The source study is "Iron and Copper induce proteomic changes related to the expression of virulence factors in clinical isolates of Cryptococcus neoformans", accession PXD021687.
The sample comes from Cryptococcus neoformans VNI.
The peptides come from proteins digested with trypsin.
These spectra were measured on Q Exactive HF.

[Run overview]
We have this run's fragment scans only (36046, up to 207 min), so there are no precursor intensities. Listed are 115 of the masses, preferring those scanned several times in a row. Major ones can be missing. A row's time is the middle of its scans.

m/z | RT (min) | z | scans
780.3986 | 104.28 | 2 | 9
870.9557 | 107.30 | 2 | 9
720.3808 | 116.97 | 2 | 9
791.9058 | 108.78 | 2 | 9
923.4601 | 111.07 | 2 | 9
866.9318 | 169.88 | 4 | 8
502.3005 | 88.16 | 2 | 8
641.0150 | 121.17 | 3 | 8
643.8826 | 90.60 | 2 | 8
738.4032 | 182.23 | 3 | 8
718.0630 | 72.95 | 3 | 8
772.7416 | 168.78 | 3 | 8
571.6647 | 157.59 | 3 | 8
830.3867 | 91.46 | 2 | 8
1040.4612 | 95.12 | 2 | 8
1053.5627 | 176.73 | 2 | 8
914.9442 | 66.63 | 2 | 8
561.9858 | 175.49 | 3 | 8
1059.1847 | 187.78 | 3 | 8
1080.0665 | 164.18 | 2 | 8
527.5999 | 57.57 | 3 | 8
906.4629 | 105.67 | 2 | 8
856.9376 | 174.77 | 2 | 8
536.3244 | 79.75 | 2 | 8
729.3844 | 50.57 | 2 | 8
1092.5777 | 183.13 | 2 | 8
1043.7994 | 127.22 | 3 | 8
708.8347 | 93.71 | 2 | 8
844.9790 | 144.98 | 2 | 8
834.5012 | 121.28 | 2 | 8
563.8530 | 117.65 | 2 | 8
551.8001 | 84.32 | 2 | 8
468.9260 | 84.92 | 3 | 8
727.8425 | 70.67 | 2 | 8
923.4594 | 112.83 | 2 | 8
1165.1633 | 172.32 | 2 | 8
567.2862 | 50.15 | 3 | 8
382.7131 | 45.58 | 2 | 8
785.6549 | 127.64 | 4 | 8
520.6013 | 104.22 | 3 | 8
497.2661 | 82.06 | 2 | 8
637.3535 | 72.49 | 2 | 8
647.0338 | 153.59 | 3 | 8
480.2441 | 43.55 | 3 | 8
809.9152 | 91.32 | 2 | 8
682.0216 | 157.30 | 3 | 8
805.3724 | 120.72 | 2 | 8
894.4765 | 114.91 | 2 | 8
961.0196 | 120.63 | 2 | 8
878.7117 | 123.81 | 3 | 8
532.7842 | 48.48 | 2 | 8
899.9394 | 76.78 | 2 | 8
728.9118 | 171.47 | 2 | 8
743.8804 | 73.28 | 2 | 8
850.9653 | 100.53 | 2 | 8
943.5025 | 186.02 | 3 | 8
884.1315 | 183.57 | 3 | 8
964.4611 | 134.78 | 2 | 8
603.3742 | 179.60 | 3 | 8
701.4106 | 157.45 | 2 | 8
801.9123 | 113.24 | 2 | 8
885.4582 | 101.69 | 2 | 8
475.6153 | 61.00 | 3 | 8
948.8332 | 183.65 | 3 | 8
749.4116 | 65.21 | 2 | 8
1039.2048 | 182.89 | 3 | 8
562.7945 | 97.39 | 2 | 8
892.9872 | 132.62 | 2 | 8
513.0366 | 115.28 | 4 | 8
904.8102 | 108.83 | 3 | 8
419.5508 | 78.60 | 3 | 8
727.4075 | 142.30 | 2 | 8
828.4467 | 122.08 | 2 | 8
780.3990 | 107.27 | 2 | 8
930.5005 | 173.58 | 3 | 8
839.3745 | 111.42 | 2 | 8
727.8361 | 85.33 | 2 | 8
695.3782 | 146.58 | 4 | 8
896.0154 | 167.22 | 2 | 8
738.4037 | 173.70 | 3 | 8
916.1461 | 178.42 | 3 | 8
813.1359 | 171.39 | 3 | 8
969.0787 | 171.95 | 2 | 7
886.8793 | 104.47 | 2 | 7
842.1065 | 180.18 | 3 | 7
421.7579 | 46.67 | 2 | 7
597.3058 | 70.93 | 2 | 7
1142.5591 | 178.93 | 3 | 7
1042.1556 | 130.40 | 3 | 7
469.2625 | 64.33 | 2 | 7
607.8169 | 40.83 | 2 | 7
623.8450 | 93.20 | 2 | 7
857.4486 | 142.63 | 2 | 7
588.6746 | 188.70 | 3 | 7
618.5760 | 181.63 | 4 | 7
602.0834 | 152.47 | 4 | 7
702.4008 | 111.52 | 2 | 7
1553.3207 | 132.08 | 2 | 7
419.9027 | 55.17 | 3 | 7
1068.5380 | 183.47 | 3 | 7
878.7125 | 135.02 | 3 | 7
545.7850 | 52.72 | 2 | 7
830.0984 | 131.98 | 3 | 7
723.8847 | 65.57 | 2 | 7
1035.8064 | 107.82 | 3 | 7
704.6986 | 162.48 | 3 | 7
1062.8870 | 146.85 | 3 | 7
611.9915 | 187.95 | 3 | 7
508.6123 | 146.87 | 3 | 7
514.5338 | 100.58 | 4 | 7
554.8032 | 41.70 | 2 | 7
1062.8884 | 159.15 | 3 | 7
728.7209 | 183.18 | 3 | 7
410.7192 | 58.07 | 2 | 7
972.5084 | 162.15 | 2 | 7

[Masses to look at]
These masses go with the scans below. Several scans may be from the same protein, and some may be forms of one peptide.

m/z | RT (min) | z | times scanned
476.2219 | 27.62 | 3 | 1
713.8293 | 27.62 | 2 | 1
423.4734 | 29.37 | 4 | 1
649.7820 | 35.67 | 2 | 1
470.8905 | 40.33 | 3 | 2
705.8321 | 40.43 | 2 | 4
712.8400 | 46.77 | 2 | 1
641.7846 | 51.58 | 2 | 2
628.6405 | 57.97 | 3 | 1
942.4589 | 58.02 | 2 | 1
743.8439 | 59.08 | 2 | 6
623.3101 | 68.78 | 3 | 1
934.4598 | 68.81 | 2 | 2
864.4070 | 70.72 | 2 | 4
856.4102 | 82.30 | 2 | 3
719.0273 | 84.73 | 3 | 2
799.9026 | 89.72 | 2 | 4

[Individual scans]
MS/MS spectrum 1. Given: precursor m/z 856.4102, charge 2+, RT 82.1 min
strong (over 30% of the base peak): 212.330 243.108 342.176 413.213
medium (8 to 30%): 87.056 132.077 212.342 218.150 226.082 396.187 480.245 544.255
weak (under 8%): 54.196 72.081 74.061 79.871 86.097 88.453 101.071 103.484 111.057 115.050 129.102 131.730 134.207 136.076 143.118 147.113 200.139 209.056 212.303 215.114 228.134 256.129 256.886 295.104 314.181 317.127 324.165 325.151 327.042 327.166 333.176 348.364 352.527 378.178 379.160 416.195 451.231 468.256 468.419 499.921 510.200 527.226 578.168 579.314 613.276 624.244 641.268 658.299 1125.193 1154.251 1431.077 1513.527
Marked peaks: y(1) +K at 147.113; y(2) +A at 218.150; y(3) +D at 333.176; y(4) +F at 480.245; y(5) +V at 579.314; b(2) +NQ at 243.108; b(3) +V at 342.176; b(4) +A at 413.213; b(5) +M at 544.255; b(6) +N at 658.299; y(1)-18 at 129.102; y(2)-18 at 200.139; b(2)-17 at 226.082; b(3)-18 at 324.165; b(3)-17 at 325.151; b(4)-17 at 396.187; b(5)-17 at 527.226; b(6)-17 at 641.268; a(1) at 87.056; a(2) at 215.114; a(3) at 314.181; int QV at 228.134; int AMN at 317.127; int YNT at 379.160; int VAMN at 416.195; Imm-V at 72.081; Imm-T at 74.061; Imm-Q at 101.071; Imm-Y at 136.076
Top hit: NQVAMNPYNTVFDAK - 0.99

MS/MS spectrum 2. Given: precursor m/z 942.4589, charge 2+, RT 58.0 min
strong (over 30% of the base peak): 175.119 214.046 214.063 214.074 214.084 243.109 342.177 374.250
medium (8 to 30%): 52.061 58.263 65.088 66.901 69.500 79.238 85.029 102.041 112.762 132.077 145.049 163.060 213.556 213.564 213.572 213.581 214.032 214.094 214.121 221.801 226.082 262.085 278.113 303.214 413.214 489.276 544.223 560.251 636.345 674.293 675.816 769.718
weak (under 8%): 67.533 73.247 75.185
Relative to scan 1, the neutral mass is about 172.10 Da heavier. The peaks in common include scan 1's b(2), b(3) and b(4).
Marked peaks: y(1) +R at 175.119; y(2) +K at 303.214; y(3) +A at 374.250; y(4) +D at 489.276; y(5) +F at 636.345; b(2) +NQ at 243.109; b(3) +V at 342.177; b(4) +A at 413.214; b(5) +M(+15.99) at 560.251; b(6) +N at 674.293; b(2)-17 at 226.082
Top hit: NQVAM(+15.99)NPYNTVFDAKR - 0.99

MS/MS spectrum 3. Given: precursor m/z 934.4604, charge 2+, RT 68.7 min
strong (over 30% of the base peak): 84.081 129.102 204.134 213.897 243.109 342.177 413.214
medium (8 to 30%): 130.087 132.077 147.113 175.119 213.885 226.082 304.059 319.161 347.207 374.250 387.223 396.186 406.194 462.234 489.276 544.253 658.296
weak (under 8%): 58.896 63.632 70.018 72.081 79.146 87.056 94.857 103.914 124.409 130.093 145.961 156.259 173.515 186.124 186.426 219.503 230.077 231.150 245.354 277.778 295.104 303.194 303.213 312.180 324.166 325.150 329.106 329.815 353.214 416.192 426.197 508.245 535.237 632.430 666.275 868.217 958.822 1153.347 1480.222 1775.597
Against scan 2, this peptide measures about 16.00 Da lighter. Shared peaks include scan 2's b(2), b(3), b(4), y(1), y(2), y(3) and y(4). Moved by the same mass: scan 2's b(5) to 544.253, b(6) to 658.296.
Marked peaks: y(1) +R at 175.119; y(2) +K at 303.213; y(3) +A at 374.250; y(4) +D at 489.276; b(2) +NQ at 243.109; b(3) +V at 342.177; b(4) +A at 413.214; b(5) +M at 544.253; b(6) +N at 658.296; b(2)-17 at 226.082; b(3)-18 at 324.166; b(3)-17 at 325.150; b(4)-17 at 396.186; a(1) at 87.056; int VAMN at 416.192; int NTVF at 462.234; Imm-V at 72.081; Imm-K-17 at 84.081
Top hit: NQVAMNPYNTVFDAKR - 0.99

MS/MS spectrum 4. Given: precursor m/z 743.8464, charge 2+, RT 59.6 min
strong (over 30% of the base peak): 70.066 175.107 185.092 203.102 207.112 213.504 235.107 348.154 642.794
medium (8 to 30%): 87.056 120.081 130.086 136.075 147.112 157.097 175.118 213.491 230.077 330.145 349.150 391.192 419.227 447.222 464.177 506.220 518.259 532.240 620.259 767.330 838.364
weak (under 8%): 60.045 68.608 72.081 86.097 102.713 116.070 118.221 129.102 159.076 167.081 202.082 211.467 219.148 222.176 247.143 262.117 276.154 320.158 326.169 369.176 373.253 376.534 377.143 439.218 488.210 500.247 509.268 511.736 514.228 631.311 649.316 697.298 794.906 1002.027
Marked peaks: y(1) +R at 175.118; y(3) +SE at 391.192; y(4) +D at 506.220; y(5) +N at 620.259; y(6) +F at 767.330; y(7) +A at 838.364; y(11)^2 at 642.794; b(2) +TT at 203.102; b(6) at 649.316; y(4)-18 at 488.210; b(2)-18 at 185.092; b(4)-18 at 369.176; b(5)-18 at 532.240; b(6)-18 at 631.311; a(2) at 175.107; int ND-28 at 202.082; int ND at 230.077; int FN at 262.117; int PSY-18 at 330.145; int PSY at 348.154; int FND at 377.143; int PSYV at 447.222; int FNDS at 464.177; int PSYVA at 518.259; Imm-S at 60.045; Imm-P at 70.066; Imm-V at 72.081; Imm-N at 87.056; Imm-F at 120.081; Imm-Y at 136.075
Top hit: TTPSYVAFNDSER - 0.99

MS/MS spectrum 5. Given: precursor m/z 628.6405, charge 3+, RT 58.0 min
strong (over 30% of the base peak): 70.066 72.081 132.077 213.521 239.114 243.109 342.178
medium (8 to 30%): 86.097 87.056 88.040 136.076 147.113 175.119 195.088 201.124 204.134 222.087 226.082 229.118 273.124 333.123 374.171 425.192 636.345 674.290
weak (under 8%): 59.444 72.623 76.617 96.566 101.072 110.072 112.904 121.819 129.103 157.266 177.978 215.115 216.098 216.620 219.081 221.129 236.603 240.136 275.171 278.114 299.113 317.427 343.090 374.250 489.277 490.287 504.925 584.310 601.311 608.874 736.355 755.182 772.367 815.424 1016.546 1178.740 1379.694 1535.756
Same neutral mass as scan 2, in a different charge state and at about the same time. Recurring here: scan 2's b(2), b(3), b(6), y(1), y(3), y(4) and y(5).
Marked peaks: y(1) +R at 175.119; y(3) +AK at 374.250; y(4) +D at 489.277; y(5) +F at 636.345; y(12)^2 at 736.355; b(2) +NQ at 243.109; b(3) +V at 342.178; b(6) +AM(+15.99)N at 674.290; b(2)-17 at 226.082; a(1) at 87.056; a(2) at 215.115; int AM(+15.99)N at 333.123; Imm-P at 70.066; Imm-V at 72.081; Imm-D at 88.040; Imm-Q at 101.072; Imm-Y at 136.076
Top hit: NQVAM(+15.99)NPYNTVFDAKR - 0.99

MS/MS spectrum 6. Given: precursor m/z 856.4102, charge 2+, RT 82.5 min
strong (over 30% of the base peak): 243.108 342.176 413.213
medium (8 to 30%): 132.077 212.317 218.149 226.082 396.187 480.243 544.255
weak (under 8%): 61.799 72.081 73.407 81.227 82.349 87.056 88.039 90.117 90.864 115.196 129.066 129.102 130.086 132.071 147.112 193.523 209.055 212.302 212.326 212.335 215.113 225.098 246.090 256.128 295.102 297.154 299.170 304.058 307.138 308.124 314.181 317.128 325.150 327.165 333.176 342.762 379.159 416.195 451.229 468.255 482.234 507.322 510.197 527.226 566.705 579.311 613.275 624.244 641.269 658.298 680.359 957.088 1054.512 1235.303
Same precursor as scan 1 and at about the same time. Shared peaks include that scan's b(4), b(5), b(6), y(1), y(2), y(3), y(4) and y(5).
Marked peaks: y(1) +K at 147.112; y(2) +A at 218.149; y(3) +D at 333.176; y(4) +F at 480.243; y(5) +V at 579.311; y(6) +T at 680.359; y(9) +PYN at 1054.512; b(2) +NQ at 243.108; b(3) +V at 342.176; b(4) +A at 413.213; b(5) +M at 544.255; b(6) +N at 658.298; y(1)-18 at 129.102; y(1)-17 at 130.086; b(2)-18 at 225.098; b(2)-17 at 226.082; b(3)-17 at 325.150; b(4)-17 at 396.187; b(5)-17 at 527.226; b(6)-17 at 641.269; a(1) at 87.056; a(2) at 215.113; a(3) at 314.181; int MN at 246.090; int QVA at 299.170; int AMN at 317.128; int YNT at 379.159; int VAMN at 416.195; Imm-V at 72.081; Imm-D at 88.039
Top hit: NQVAMNPYNTVFDAK - 0.99

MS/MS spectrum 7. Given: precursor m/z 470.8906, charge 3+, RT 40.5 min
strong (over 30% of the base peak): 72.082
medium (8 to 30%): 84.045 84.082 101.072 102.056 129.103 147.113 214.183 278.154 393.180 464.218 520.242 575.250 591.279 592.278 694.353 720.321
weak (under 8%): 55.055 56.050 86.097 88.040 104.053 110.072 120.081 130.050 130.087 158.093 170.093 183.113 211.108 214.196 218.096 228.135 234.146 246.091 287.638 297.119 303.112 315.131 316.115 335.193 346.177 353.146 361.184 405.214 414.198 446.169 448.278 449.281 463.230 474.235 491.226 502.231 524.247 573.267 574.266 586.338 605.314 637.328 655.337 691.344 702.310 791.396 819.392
Marked peaks: y(1) +K at 147.113; y(2) +M at 278.154; y(3) +D at 393.180; y(4) +A at 464.218; y(5) +Q at 592.278; y(6) +V at 691.344; y(6)^2 at 346.177; b(3) +KFE at 405.214; b(4) +D at 520.242; b(5) +A at 591.279; b(6) +E at 720.321; b(7) +V at 819.392; y(1)-18 at 129.103; y(1)-17 at 130.087; y(5)-18 at 574.266; y(5)-17 at 575.250; y(5)-18^2 at 287.638; b(4)-18 at 502.231; b(5)-18 at 573.267; b(6)-18 at 702.310; a(7) at 791.396; int VQ at 228.135; int QAD at 315.131; int EDA at 316.115; int VQAD at 414.198; int QADM at 446.169; Imm-V at 72.082; Imm-E-18 at 84.045; Imm-K-17 at 84.082; Imm-D at 88.040; Imm-Q at 101.072; Imm-E at 102.056; Imm-M at 104.053; Imm-F at 120.081
Top hit: KFEDAEVQADMK - 0.99

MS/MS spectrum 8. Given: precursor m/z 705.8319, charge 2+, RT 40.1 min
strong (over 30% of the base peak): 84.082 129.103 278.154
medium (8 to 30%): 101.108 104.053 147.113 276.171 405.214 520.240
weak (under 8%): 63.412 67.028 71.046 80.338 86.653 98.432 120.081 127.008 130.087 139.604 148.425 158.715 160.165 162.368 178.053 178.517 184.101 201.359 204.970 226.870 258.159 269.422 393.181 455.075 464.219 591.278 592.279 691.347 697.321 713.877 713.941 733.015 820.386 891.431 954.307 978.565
Same neutral mass as scan 7, at another charge and at about the same time. Shared peaks include that scan's b(4), b(5), y(1), y(2), y(3), y(4), y(5) and y(6).
Marked peaks: y(1) +K at 147.113; y(2) +M at 278.154; y(3) +D at 393.181; y(4) +A at 464.219; y(5) +Q at 592.279; y(6) +V at 691.347; y(7) +E at 820.386; y(8) +A at 891.431; b(2) +KF at 276.171; b(3) +E at 405.214; b(4) +D at 520.240; b(5) +A at 591.278; y(1)-18 at 129.103; y(1)-17 at 130.087; b(2)-18 at 258.159; a(1) at 101.108; precursor-17^2 at 697.321; Imm-K-17 at 84.082; Imm-M at 104.053; Imm-F at 120.081
Top hit: KFEDAEVQADMK - 0.99

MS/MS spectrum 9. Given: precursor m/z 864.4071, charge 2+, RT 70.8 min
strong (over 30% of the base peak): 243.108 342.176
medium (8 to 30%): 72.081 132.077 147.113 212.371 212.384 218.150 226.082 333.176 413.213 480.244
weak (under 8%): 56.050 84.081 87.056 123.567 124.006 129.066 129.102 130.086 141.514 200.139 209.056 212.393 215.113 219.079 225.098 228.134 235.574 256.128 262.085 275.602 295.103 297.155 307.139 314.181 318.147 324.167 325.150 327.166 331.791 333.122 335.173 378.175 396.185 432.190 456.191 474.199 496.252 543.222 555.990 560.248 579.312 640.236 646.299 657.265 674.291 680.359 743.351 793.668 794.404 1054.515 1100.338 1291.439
Against scan 1, the neutral mass is about 15.99 Da heavier. The peaks in common include scan 1's b(2), b(3), b(4), y(1), y(2), y(3), y(4) and y(5). Moved by the same mass: scan 1's b(5) to 560.248, b(6) to 674.291.
Marked peaks: y(1) +K at 147.113; y(2) +A at 218.150; y(3) +D at 333.176; y(4) +F at 480.244; y(5) +V at 579.312; y(6) +T at 680.359; y(7) +N at 794.404; y(9) +PY at 1054.515; y(13)^2 at 743.351; b(2) +NQ at 243.108; b(3) +V at 342.176; b(4) +A at 413.213; b(5) +M(+15.99) at 560.248; b(6) +N at 674.291; y(1)-18 at 129.102; y(1)-17 at 130.086; y(2)-18 at 200.139; b(2)-18 at 225.098; b(2)-17 at 226.082; b(3)-18 at 324.167; b(3)-17 at 325.150; b(4)-17 at 396.185; b(5)-64 at 496.252; b(5)-17 at 543.222; b(6)-17 at 657.265; a(1) at 87.056; a(2) at 215.113; a(3) at 314.181; a(6) at 646.299; int AM(+15.99) at 219.079; int QV at 228.134; int M(+15.99)N at 262.085; int VAM(+15.99) at 318.147; int AM(+15.99)N at 333.122; int VAM(+15.99)N at 432.190; Imm-V at 72.081; Imm-K-17 at 84.081
Top hit: NQVAM(+15.99)NPYNTVFDAK - 0.99

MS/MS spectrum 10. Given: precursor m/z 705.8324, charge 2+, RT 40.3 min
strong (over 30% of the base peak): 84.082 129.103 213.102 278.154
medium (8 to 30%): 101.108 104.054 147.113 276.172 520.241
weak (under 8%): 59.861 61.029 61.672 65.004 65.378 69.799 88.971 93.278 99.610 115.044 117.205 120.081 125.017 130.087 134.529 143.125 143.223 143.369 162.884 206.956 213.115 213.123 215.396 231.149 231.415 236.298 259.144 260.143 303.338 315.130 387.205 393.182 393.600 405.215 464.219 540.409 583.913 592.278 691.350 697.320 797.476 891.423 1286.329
Same neutral mass as scan 7, at another charge and at about the same time. The peaks in common include scan 7's b(3), b(4), y(1), y(2), y(3), y(4), y(5) and y(6).
Marked peaks: y(1) +K at 147.113; y(2) +M at 278.154; y(3) +D at 393.182; y(4) +A at 464.219; y(5) +Q at 592.278; y(6) +V at 691.350; y(8) +AE at 891.423; b(2) +KF at 276.172; b(3) +E at 405.215; b(4) +D at 520.241; y(1)-18 at 129.103; y(1)-17 at 130.087; y(2)-18 at 260.143; b(2)-17 at 259.144; b(3)-18 at 387.205; a(1) at 101.108; precursor-17^2 at 697.320; int QAD at 315.130; Imm-K-17 at 84.082; Imm-M at 104.054; Imm-F at 120.081
Top hit: KFEDAEVQADMK - 0.99

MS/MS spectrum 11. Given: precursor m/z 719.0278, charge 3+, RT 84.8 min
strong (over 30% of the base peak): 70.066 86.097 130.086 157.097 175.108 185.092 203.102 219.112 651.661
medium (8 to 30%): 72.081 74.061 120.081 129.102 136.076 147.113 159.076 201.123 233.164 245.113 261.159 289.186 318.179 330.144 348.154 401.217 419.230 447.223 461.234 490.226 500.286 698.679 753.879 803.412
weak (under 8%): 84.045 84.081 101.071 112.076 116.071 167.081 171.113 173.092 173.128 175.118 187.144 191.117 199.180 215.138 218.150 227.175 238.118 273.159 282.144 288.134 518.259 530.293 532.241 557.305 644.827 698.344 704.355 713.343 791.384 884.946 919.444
Marked peaks: y(1) +K at 147.113; y(1)^2 at 74.061; y(2) +A at 218.150; y(3) +A at 289.186; y(5) +GD at 461.234; y(10)^2 at 530.293; y(12)^2 +ND at 644.827; y(14)^2 +AF at 753.879; y(15)^2 +V at 803.412; y(16)^2 +Y at 884.946; y(18)^3 +PS at 651.661; b(2) +TT at 203.102; b(14)^2 at 791.384; y(1)-18 at 129.102; y(1)-17 at 130.086; y(2)-17 at 201.123; b(2)-18 at 185.092; b(3)-18 at 282.144; b(5)-18 at 532.241; a(2) at 175.108; int VA at 171.113; int AF-28 at 191.117; int LI-28 at 199.180; int AF at 219.112; int LI at 227.175; int VAF at 318.179; int PSY-18 at 330.144; int PSY at 348.154; int PSYV at 447.223; int PSYVA at 518.259; Imm-P at 70.066; Imm-V at 72.081; Imm-E-18 at 84.045; Imm-K-17 at 84.081; Imm-L/I at 86.097; Imm-F at 120.081; Imm-Y at 136.076
Top hit: TTPSYVAFNDSERLIGDAAK - 0.99

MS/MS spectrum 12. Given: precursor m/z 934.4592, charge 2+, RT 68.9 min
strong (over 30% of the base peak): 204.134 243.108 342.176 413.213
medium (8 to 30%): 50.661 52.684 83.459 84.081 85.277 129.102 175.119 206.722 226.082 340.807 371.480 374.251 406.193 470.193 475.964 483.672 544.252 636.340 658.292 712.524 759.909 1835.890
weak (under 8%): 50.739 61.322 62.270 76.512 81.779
Same precursor as scan 3 and at about the same time. Shared peaks include that scan's b(2), b(3), b(4), b(5), b(6), y(1) and y(3).
Marked peaks: y(1) +R at 175.119; y(3) +AK at 374.251; y(5) +FD at 636.340; b(2) +NQ at 243.108; b(3) +V at 342.176; b(4) +A at 413.213; b(5) +M at 544.252; b(6) +N at 658.292; b(2)-17 at 226.082; Imm-K-17 at 84.081
Top hit: NQVAMNPYNTVFDAKR - 0.99

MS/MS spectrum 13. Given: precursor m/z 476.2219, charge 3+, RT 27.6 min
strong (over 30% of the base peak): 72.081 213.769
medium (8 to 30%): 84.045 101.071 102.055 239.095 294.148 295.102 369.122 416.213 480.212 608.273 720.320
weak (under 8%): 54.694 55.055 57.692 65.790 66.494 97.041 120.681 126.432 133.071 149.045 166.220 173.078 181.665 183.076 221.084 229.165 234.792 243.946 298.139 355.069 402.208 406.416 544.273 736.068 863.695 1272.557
Compared with scan 10, the neutral mass is about 15.99 Da heavier. Moved by the same mass: scan 10's y(2) to 294.148, y(4) to 480.212, y(5) to 608.273.
Marked peaks: y(2) +M(+15.99)K at 294.148; y(4) +AD at 480.212; y(5) +Q at 608.273; b(6) at 720.320; y(4)-64 at 416.213; y(5)-64 at 544.273; Imm-V at 72.081; Imm-E-18 at 84.045; Imm-Q at 101.071; Imm-E at 102.055
Top hit: KFEDAEVQADM(+15.99)K - 0.90

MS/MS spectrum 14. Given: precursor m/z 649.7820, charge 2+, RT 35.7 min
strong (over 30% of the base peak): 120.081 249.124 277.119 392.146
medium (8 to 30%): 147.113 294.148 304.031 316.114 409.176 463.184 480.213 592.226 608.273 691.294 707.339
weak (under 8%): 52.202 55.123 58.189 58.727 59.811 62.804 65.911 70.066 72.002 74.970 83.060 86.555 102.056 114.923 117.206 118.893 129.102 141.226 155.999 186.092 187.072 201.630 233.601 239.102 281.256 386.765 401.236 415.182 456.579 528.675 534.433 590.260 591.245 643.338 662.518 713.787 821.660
Compared with scan 13, the neutral mass is about 128.09 Da lighter. The peaks in common include scan 13's y(2), y(4) and y(5). Shifted by that mass: scan 13's b(6) to 592.226 (b(5) here).
Marked peaks: y(1) +K at 147.113; y(2) +M(+15.99) at 294.148; y(3) +D at 409.176; y(4) +A at 480.213; y(5) +Q at 608.273; y(6) +V at 707.339; b(2) +FE at 277.119; b(3) +D at 392.146; b(4) +A at 463.184; b(5) +E at 592.226; b(6) +V at 691.294; y(1)-18 at 129.102; y(5)-18 at 590.260; y(5)-17 at 591.245; y(6)-64 at 643.338; a(2) at 249.124; int DA at 187.072; int EDA at 316.114; int DAEV at 415.182; Imm-E at 102.056; Imm-F at 120.081
Top hit: FEDAEVQADM(+15.99)K - 0.99

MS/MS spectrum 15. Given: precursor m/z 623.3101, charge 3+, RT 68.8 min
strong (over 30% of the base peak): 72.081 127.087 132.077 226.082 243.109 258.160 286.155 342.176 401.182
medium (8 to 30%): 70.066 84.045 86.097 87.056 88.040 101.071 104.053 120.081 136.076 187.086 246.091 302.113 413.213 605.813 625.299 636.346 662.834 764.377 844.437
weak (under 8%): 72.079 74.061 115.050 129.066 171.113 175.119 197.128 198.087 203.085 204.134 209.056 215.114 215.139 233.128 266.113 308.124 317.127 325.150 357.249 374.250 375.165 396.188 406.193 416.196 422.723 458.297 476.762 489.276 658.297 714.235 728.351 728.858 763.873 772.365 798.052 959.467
Same neutral mass as scan 3, in a different charge state and at about the same time. Recurring here: that scan's b(2), b(3), b(4), b(6), y(1), y(3) and y(4).
Marked peaks: y(1) +R at 175.119; y(3) +AK at 374.250; y(4) +D at 489.276; y(5) +F at 636.346; y(10)^2 at 605.813; y(11)^2 +N at 662.834; y(12)^2 +M at 728.351; y(13)^2 +A at 763.873; b(2) +NQ at 243.109; b(3) +V at 342.176; b(4) +A at 413.213; b(6) +MN at 658.297; b(2)-17 at 226.082; b(3)-17 at 325.150; b(4)-17 at 396.188; a(1) at 87.056; a(2) at 215.114; int VA at 171.113; int AM at 203.085; int MN at 246.091; int AMN at 317.127; int NPY at 375.165; int VAMN at 416.196; Imm-P at 70.066; Imm-V at 72.081; Imm-T at 74.061; Imm-Q-17 at 84.045; Imm-D at 88.040; Imm-Q at 101.071; Imm-M at 104.053; Imm-F at 120.081; Imm-Y at 136.076; y(12)^2 13C at 728.858; y(13)^2 13C at 764.377
Top hit: NQVAMNPYNTVFDAKR - 0.99
Further peaks fit a co-eluting peptide: VWDPSSDTPLK [z=2] - b(2) at 286.155; y(3) at 357.249; b(3) at 401.182; y(4) at 458.297; y(8) at 844.437; y(9) at 959.467

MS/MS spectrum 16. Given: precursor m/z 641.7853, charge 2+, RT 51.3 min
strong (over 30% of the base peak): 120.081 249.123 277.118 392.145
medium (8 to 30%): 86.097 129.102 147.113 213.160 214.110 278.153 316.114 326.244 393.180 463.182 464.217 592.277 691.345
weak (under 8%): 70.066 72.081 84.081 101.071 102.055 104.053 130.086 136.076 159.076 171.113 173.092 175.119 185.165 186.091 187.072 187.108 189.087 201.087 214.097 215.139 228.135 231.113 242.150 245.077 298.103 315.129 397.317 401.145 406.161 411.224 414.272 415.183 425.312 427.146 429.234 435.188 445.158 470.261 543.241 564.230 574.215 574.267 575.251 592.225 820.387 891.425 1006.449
Against scan 14, this peptide measures about 15.99 Da lighter. Shared peaks include scan 14's b(2), b(3), b(4), b(5) and y(1). Shifted by that mass: that scan's y(2) to 278.153, y(3) to 393.180, y(4) to 464.217, y(5) to 592.277, y(6) to 691.345.
Marked peaks: y(1) +K at 147.113; y(2) +M at 278.153; y(3) +D at 393.180; y(4) +A at 464.217; y(5) +Q at 592.277; y(6) +V at 691.345; y(7) +E at 820.387; y(8) +A at 891.425; y(9) +D at 1006.449; b(2) +FE at 277.118; b(3) +D at 392.145; b(4) +A at 463.182; b(5) +E at 592.225; y(1)-18 at 129.102; y(1)-17 at 130.086; y(5)-18 at 574.267; y(5)-17 at 575.251; b(5)-18 at 574.215; a(2) at 249.123; a(4) at 435.188; a(5) at 564.230; int DA-28 at 159.076; int AE-28 at 173.092; int DA at 187.072; int AE at 201.087; int VQ at 228.135; int ED at 245.077; int EDA-18 at 298.103; int QAD at 315.129; int EDA at 316.114; int DAEV at 415.183; int EDAE at 445.158; Imm-V at 72.081; Imm-K-17 at 84.081; Imm-Q at 101.071; Imm-E at 102.055; Imm-M at 104.053; Imm-F at 120.081
Top hit: FEDAEVQADMK - 0.99

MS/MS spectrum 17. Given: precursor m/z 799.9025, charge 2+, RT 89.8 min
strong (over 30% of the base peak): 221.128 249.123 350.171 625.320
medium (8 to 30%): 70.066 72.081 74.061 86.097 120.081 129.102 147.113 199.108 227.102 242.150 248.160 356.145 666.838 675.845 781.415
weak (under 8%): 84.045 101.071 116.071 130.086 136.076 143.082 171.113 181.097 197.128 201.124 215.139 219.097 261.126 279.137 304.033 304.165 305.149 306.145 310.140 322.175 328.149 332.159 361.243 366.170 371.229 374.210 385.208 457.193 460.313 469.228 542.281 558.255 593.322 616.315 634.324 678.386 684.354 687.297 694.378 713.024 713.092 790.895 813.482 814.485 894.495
Marked peaks: y(1) +K at 147.113; y(2) +T at 248.160; y(3) +L at 361.243; y(4) +V at 460.313; y(6) +SM(+15.99) at 694.378; y(7) +S at 781.415; y(8) +I at 894.495; y(11)^2 +PEE at 625.320; y(12)^2 +T at 675.845; b(2) +TF at 249.123; b(3) +T at 350.171; y(1)-18 at 129.102; y(1)-17 at 130.086; y(11)-64^2 at 593.322; y(11)-18^2 at 616.315; y(12)-18^2 at 666.838; b(3)-18 at 332.159; b(5)-18 at 558.255; b(6)-18 at 687.297; a(1) at 74.061; a(2) at 221.128; a(3) at 322.175; precursor-18^2 at 790.895; int TP-28 at 171.113; int TP-18 at 181.097; int LT-18 at 197.128; int TP at 199.108; int IS at 201.124; int LT at 215.139; int PE at 227.102; int TPE-18 at 310.140; int TPE at 328.149; int PEE at 356.145; int TPEE at 457.193; int PEEI at 469.228; Imm-P at 70.066; Imm-V at 72.081; Imm-E-18 at 84.045; Imm-L/I at 86.097; Imm-F at 120.081
Top hit: TFTPEEISSM(+15.99)VLTK - 0.99

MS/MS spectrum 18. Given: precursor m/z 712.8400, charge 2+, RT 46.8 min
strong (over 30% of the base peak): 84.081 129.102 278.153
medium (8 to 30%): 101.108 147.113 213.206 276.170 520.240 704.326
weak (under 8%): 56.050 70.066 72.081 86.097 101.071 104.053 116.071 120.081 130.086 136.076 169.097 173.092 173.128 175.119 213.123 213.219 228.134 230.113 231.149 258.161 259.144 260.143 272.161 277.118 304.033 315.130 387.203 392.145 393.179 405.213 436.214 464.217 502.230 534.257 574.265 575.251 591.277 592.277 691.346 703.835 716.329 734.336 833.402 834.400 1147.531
Compared with scan 10, the neutral mass is about 14.02 Da heavier. Recurring here: that scan's b(3), b(4), y(1), y(2), y(3), y(4), y(5) and y(6).
Marked peaks: y(1) +K at 147.113; y(2) +M at 278.153; y(3) +D at 393.179; y(4) +A at 464.217; y(5) +Q at 592.277; y(6) +V at 691.346; y(7) +E(+14.02) at 834.400; b(2) +KF at 276.170; b(3) +E at 405.213; b(4) +D at 520.240; b(5) +A at 591.277; b(6) +E(+14.02) at 734.336; b(7) +V at 833.402; b(10) +QAD at 1147.531; b(10)^2 at 574.265; y(1)-18 at 129.102; y(1)-17 at 130.086; y(2)-18 at 260.143; b(2)-18 at 258.161; b(2)-17 at 259.144; b(3)-18 at 387.203; b(4)-18 at 502.230; b(6)-18 at 716.329; a(1) at 101.108; precursor-18^2 at 703.835; precursor-17^2 at 704.326; int VQ at 228.134; int FE at 277.118; int QAD at 315.130; int FED at 392.145; Imm-V at 72.081; Imm-K-17 at 84.081; Imm-Q at 101.071; Imm-M at 104.053; Imm-F at 120.081
Top hit: KFEDAE(+14.02)VQADMK - 0.90

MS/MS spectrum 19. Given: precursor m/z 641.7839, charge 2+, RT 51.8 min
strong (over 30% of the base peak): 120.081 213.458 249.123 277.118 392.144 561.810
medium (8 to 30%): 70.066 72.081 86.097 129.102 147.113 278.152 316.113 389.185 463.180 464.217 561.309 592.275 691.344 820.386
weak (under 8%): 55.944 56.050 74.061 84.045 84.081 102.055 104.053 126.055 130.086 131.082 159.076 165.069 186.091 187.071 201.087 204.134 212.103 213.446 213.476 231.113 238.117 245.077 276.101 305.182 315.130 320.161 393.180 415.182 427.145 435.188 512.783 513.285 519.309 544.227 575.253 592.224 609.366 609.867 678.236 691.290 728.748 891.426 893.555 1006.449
Same precursor as scan 16. Recurring here: scan 16's y(2), y(3), y(4), y(5), y(6), y(7), y(8) and y(9).
Marked peaks: y(1) +K at 147.113; y(2) +M at 278.152; y(3) +D at 393.180; y(4) +A at 464.217; y(5) +Q at 592.275; y(6) +V at 691.344; y(7) +E at 820.386; y(8) +A at 891.426; y(9) +D at 1006.449; b(2) +FE at 277.118; b(3) +D at 392.144; b(4) +A at 463.180; b(5) +E at 592.224; b(6) +V at 691.290; y(1)-18 at 129.102; y(1)-17 at 130.086; y(5)-17 at 575.253; a(2) at 249.123; a(4) at 435.188; int DA-28 at 159.076; int DA at 187.071; int AE at 201.087; int ED at 245.077; int QAD at 315.130; int EDA at 316.113; int DAEV at 415.182; Imm-V at 72.081; Imm-E-18 at 84.045; Imm-K-17 at 84.081; Imm-E at 102.055; Imm-M at 104.053; Imm-F at 120.081
Top hit: FEDAEVQADMK - 0.99

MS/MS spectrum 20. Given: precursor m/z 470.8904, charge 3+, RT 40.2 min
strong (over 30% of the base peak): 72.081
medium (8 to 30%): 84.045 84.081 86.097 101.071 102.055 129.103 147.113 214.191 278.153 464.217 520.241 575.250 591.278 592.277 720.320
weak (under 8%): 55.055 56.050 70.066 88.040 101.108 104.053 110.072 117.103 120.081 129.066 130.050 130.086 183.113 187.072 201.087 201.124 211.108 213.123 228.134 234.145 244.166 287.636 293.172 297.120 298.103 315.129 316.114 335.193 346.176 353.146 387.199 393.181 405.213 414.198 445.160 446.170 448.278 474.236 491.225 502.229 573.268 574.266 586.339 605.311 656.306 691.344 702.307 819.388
The same neutral mass as scan 8, at another charge and at about the same time. The peaks in common include scan 8's b(4), b(5), y(1), y(2), y(3), y(4), y(5) and y(6).
Marked peaks: y(1) +K at 147.113; y(2) +M at 278.153; y(3) +D at 393.181; y(4) +A at 464.217; y(5) +Q at 592.277; y(6) +V at 691.344; y(6)^2 at 346.176; b(3) +KFE at 405.213; b(4) +D at 520.241; b(5) +A at 591.278; b(6) +E at 720.320; b(7) +V at 819.388; y(1)-18 at 129.103; y(1)-17 at 130.086; y(5)-18 at 574.266; y(5)-17 at 575.250; y(5)-18^2 at 287.636; b(3)-18 at 387.199; b(4)-18 at 502.229; b(5)-18 at 573.268; b(6)-18 at 702.307; a(1) at 101.108; int DA at 187.072; int AE at 201.087; int VQ at 228.134; int EDA-18 at 298.103; int QAD at 315.129; int EDA at 316.114; int VQAD at 414.198; int EDAE at 445.160; int QADM at 446.170; Imm-V at 72.081; Imm-E-18 at 84.045; Imm-K-17 at 84.081; Imm-D at 88.040; Imm-Q at 101.071; Imm-E at 102.055; Imm-M at 104.053; Imm-F at 120.081
Top hit: KFEDAEVQADMK - 0.99

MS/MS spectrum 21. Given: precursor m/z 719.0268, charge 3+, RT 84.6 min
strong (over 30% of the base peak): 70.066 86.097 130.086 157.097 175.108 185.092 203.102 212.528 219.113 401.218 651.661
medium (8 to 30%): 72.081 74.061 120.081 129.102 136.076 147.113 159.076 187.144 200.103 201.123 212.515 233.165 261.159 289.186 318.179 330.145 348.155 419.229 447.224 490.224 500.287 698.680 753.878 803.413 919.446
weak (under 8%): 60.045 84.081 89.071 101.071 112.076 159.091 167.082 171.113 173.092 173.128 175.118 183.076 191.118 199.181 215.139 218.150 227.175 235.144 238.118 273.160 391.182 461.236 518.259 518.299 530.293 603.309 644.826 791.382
The same precursor as scan 11 and at about the same time. Recurring here: that scan's y(2), y(3), y(5), y(10)^2, y(12)^2, y(14)^2, y(15)^2 and y(18)^3.
Marked peaks: y(1) +K at 147.113; y(1)^2 at 74.061; y(2) +A at 218.150; y(3) +A at 289.186; y(5) +GD at 461.236; y(10)^2 at 530.293; y(12)^2 +ND at 644.826; y(14)^2 +AF at 753.878; y(15)^2 +V at 803.413; y(18)^3 +PSY at 651.661; b(2) +TT at 203.102; b(14)^2 at 791.382; y(1)-18 at 129.102; y(1)-17 at 130.086; y(2)-17 at 201.123; y(17)-18^2 at 919.446; b(2)-18 at 185.092; a(2) at 175.108; int VA at 171.113; int AF-28 at 191.118; int LI-28 at 199.181; int AF at 219.113; int LI at 227.175; int VAF at 318.179; int PSY-18 at 330.145; int PSY at 348.155; int PSYV at 447.224; int PSYVA at 518.259; Imm-S at 60.045; Imm-P at 70.066; Imm-V at 72.081; Imm-K-17 at 84.081; Imm-L/I at 86.097; Imm-F at 120.081; Imm-Y at 136.076
Top hit: TTPSYVAFNDSERLIGDAAK - 0.99

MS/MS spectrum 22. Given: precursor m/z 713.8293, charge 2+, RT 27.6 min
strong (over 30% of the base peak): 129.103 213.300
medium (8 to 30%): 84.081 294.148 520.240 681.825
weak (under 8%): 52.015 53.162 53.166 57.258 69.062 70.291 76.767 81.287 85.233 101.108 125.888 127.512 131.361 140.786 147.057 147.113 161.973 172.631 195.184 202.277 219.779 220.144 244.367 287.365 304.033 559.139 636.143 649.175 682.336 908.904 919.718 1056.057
Relative to scan 10, the neutral mass is about 15.99 Da heavier. Recurring here: that scan's b(4) and y(1). Moved by the same mass: that scan's y(2) to 294.148.
Marked peaks: y(1) +K at 147.113; y(2) +M(+15.99) at 294.148; b(4) at 520.240; y(1)-18 at 129.103; a(1) at 101.108; Imm-K-17 at 84.081
Top hit: KFEDAEVQADM(+15.99)K - 0.90

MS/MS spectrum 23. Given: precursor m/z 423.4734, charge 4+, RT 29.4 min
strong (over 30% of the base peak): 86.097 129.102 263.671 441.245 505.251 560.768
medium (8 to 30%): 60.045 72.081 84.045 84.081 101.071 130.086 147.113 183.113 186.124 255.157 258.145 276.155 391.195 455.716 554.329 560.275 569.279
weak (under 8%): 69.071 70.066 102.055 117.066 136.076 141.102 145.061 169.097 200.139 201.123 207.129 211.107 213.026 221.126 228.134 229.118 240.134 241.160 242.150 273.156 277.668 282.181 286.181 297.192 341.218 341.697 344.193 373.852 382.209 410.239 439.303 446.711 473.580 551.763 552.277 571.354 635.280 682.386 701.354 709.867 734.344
Marked peaks: y(1) +K at 147.113; y(2) +E at 276.155; y(6)^2 at 391.195; y(7)^2 +E at 455.716; y(8)^2 +V at 505.251; y(9)^2 +Q at 569.279; y(12)^2 +PAI at 709.867; y(12)^3 at 473.580; b(2) +SG at 145.061; b(3) +K at 273.156; b(5) +PA at 441.245; b(5)^2 at 221.126; b(6) +I at 554.329; b(6)^2 at 277.668; b(7) +Q at 682.386; b(7)^2 at 341.697; y(1)-18 at 129.102; y(1)-17 at 130.086; y(2)-18 at 258.145; y(7)-18^2 at 446.711; y(9)-18^2 at 560.275; y(9)-17^2 at 560.768; y(12)-17^2 at 701.354; a(1) at 60.045; a(2) at 117.066; int PA-28 at 141.102; int PA at 169.097; int GK at 186.124; int QV-28 at 200.139; int VE-28 at 201.123; int VE-18 at 211.107; int QV at 228.134; int VE at 229.118; int IQ at 242.150; int PAI at 282.181; int KPA at 297.192; int IQV at 341.218; int PAIQ at 410.239; Imm-P at 70.066; Imm-V at 72.081; Imm-E-18 at 84.045; Imm-K-17 at 84.081; Imm-L/I at 86.097; Imm-Q at 101.071; Imm-E at 102.055; Imm-Y at 136.076
Top hit: SGKPAIQVEYRGEEK - 0.99

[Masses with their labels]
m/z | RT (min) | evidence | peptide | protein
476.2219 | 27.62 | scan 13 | KFEDAEVQADM(+15.99)K | SSA1
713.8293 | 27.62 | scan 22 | KFEDAEVQADM(+15.99)K | SSA1
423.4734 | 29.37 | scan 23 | SGKPAIQVEYRGEEK | SSA1
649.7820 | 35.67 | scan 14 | FEDAEVQADM(+15.99)K | SSA1
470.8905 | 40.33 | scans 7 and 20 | KFEDAEVQADMK | SSA1
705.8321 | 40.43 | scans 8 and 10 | KFEDAEVQADMK | SSA1
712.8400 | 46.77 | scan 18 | KFEDAE(+14.02)VQADMK | SSA1
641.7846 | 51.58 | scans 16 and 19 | FEDAEVQADMK | SSA1
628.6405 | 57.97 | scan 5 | NQVAM(+15.99)NPYNTVFDAKR | SSA1
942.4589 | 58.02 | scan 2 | NQVAM(+15.99)NPYNTVFDAKR | SSA1
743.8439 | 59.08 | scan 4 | TTPSYVAFNDSER | SSA1
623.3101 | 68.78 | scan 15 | NQVAMNPYNTVFDAKR | SSA1
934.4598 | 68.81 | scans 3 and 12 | NQVAMNPYNTVFDAKR | SSA1
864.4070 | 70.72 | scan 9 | NQVAM(+15.99)NPYNTVFDAK | SSA1
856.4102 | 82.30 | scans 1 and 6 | NQVAMNPYNTVFDAK | SSA1
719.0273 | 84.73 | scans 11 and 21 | TTPSYVAFNDSERLIGDAAK | SSA1
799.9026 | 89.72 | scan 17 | TFTPEEISSM(+15.99)VLTK | a variant or close relative of SSA1

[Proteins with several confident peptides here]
- Scans 1, 2, 3, 4, 5, 6, 7, 8, 9, 10, 11, 12, 13, 14, 15, 16, 17, 18, 19, 20, 21, 22 and 23: 8 peptides of Transcriptional coregulator SSA1 (SSA1, J9VZ70) or of its close relatives.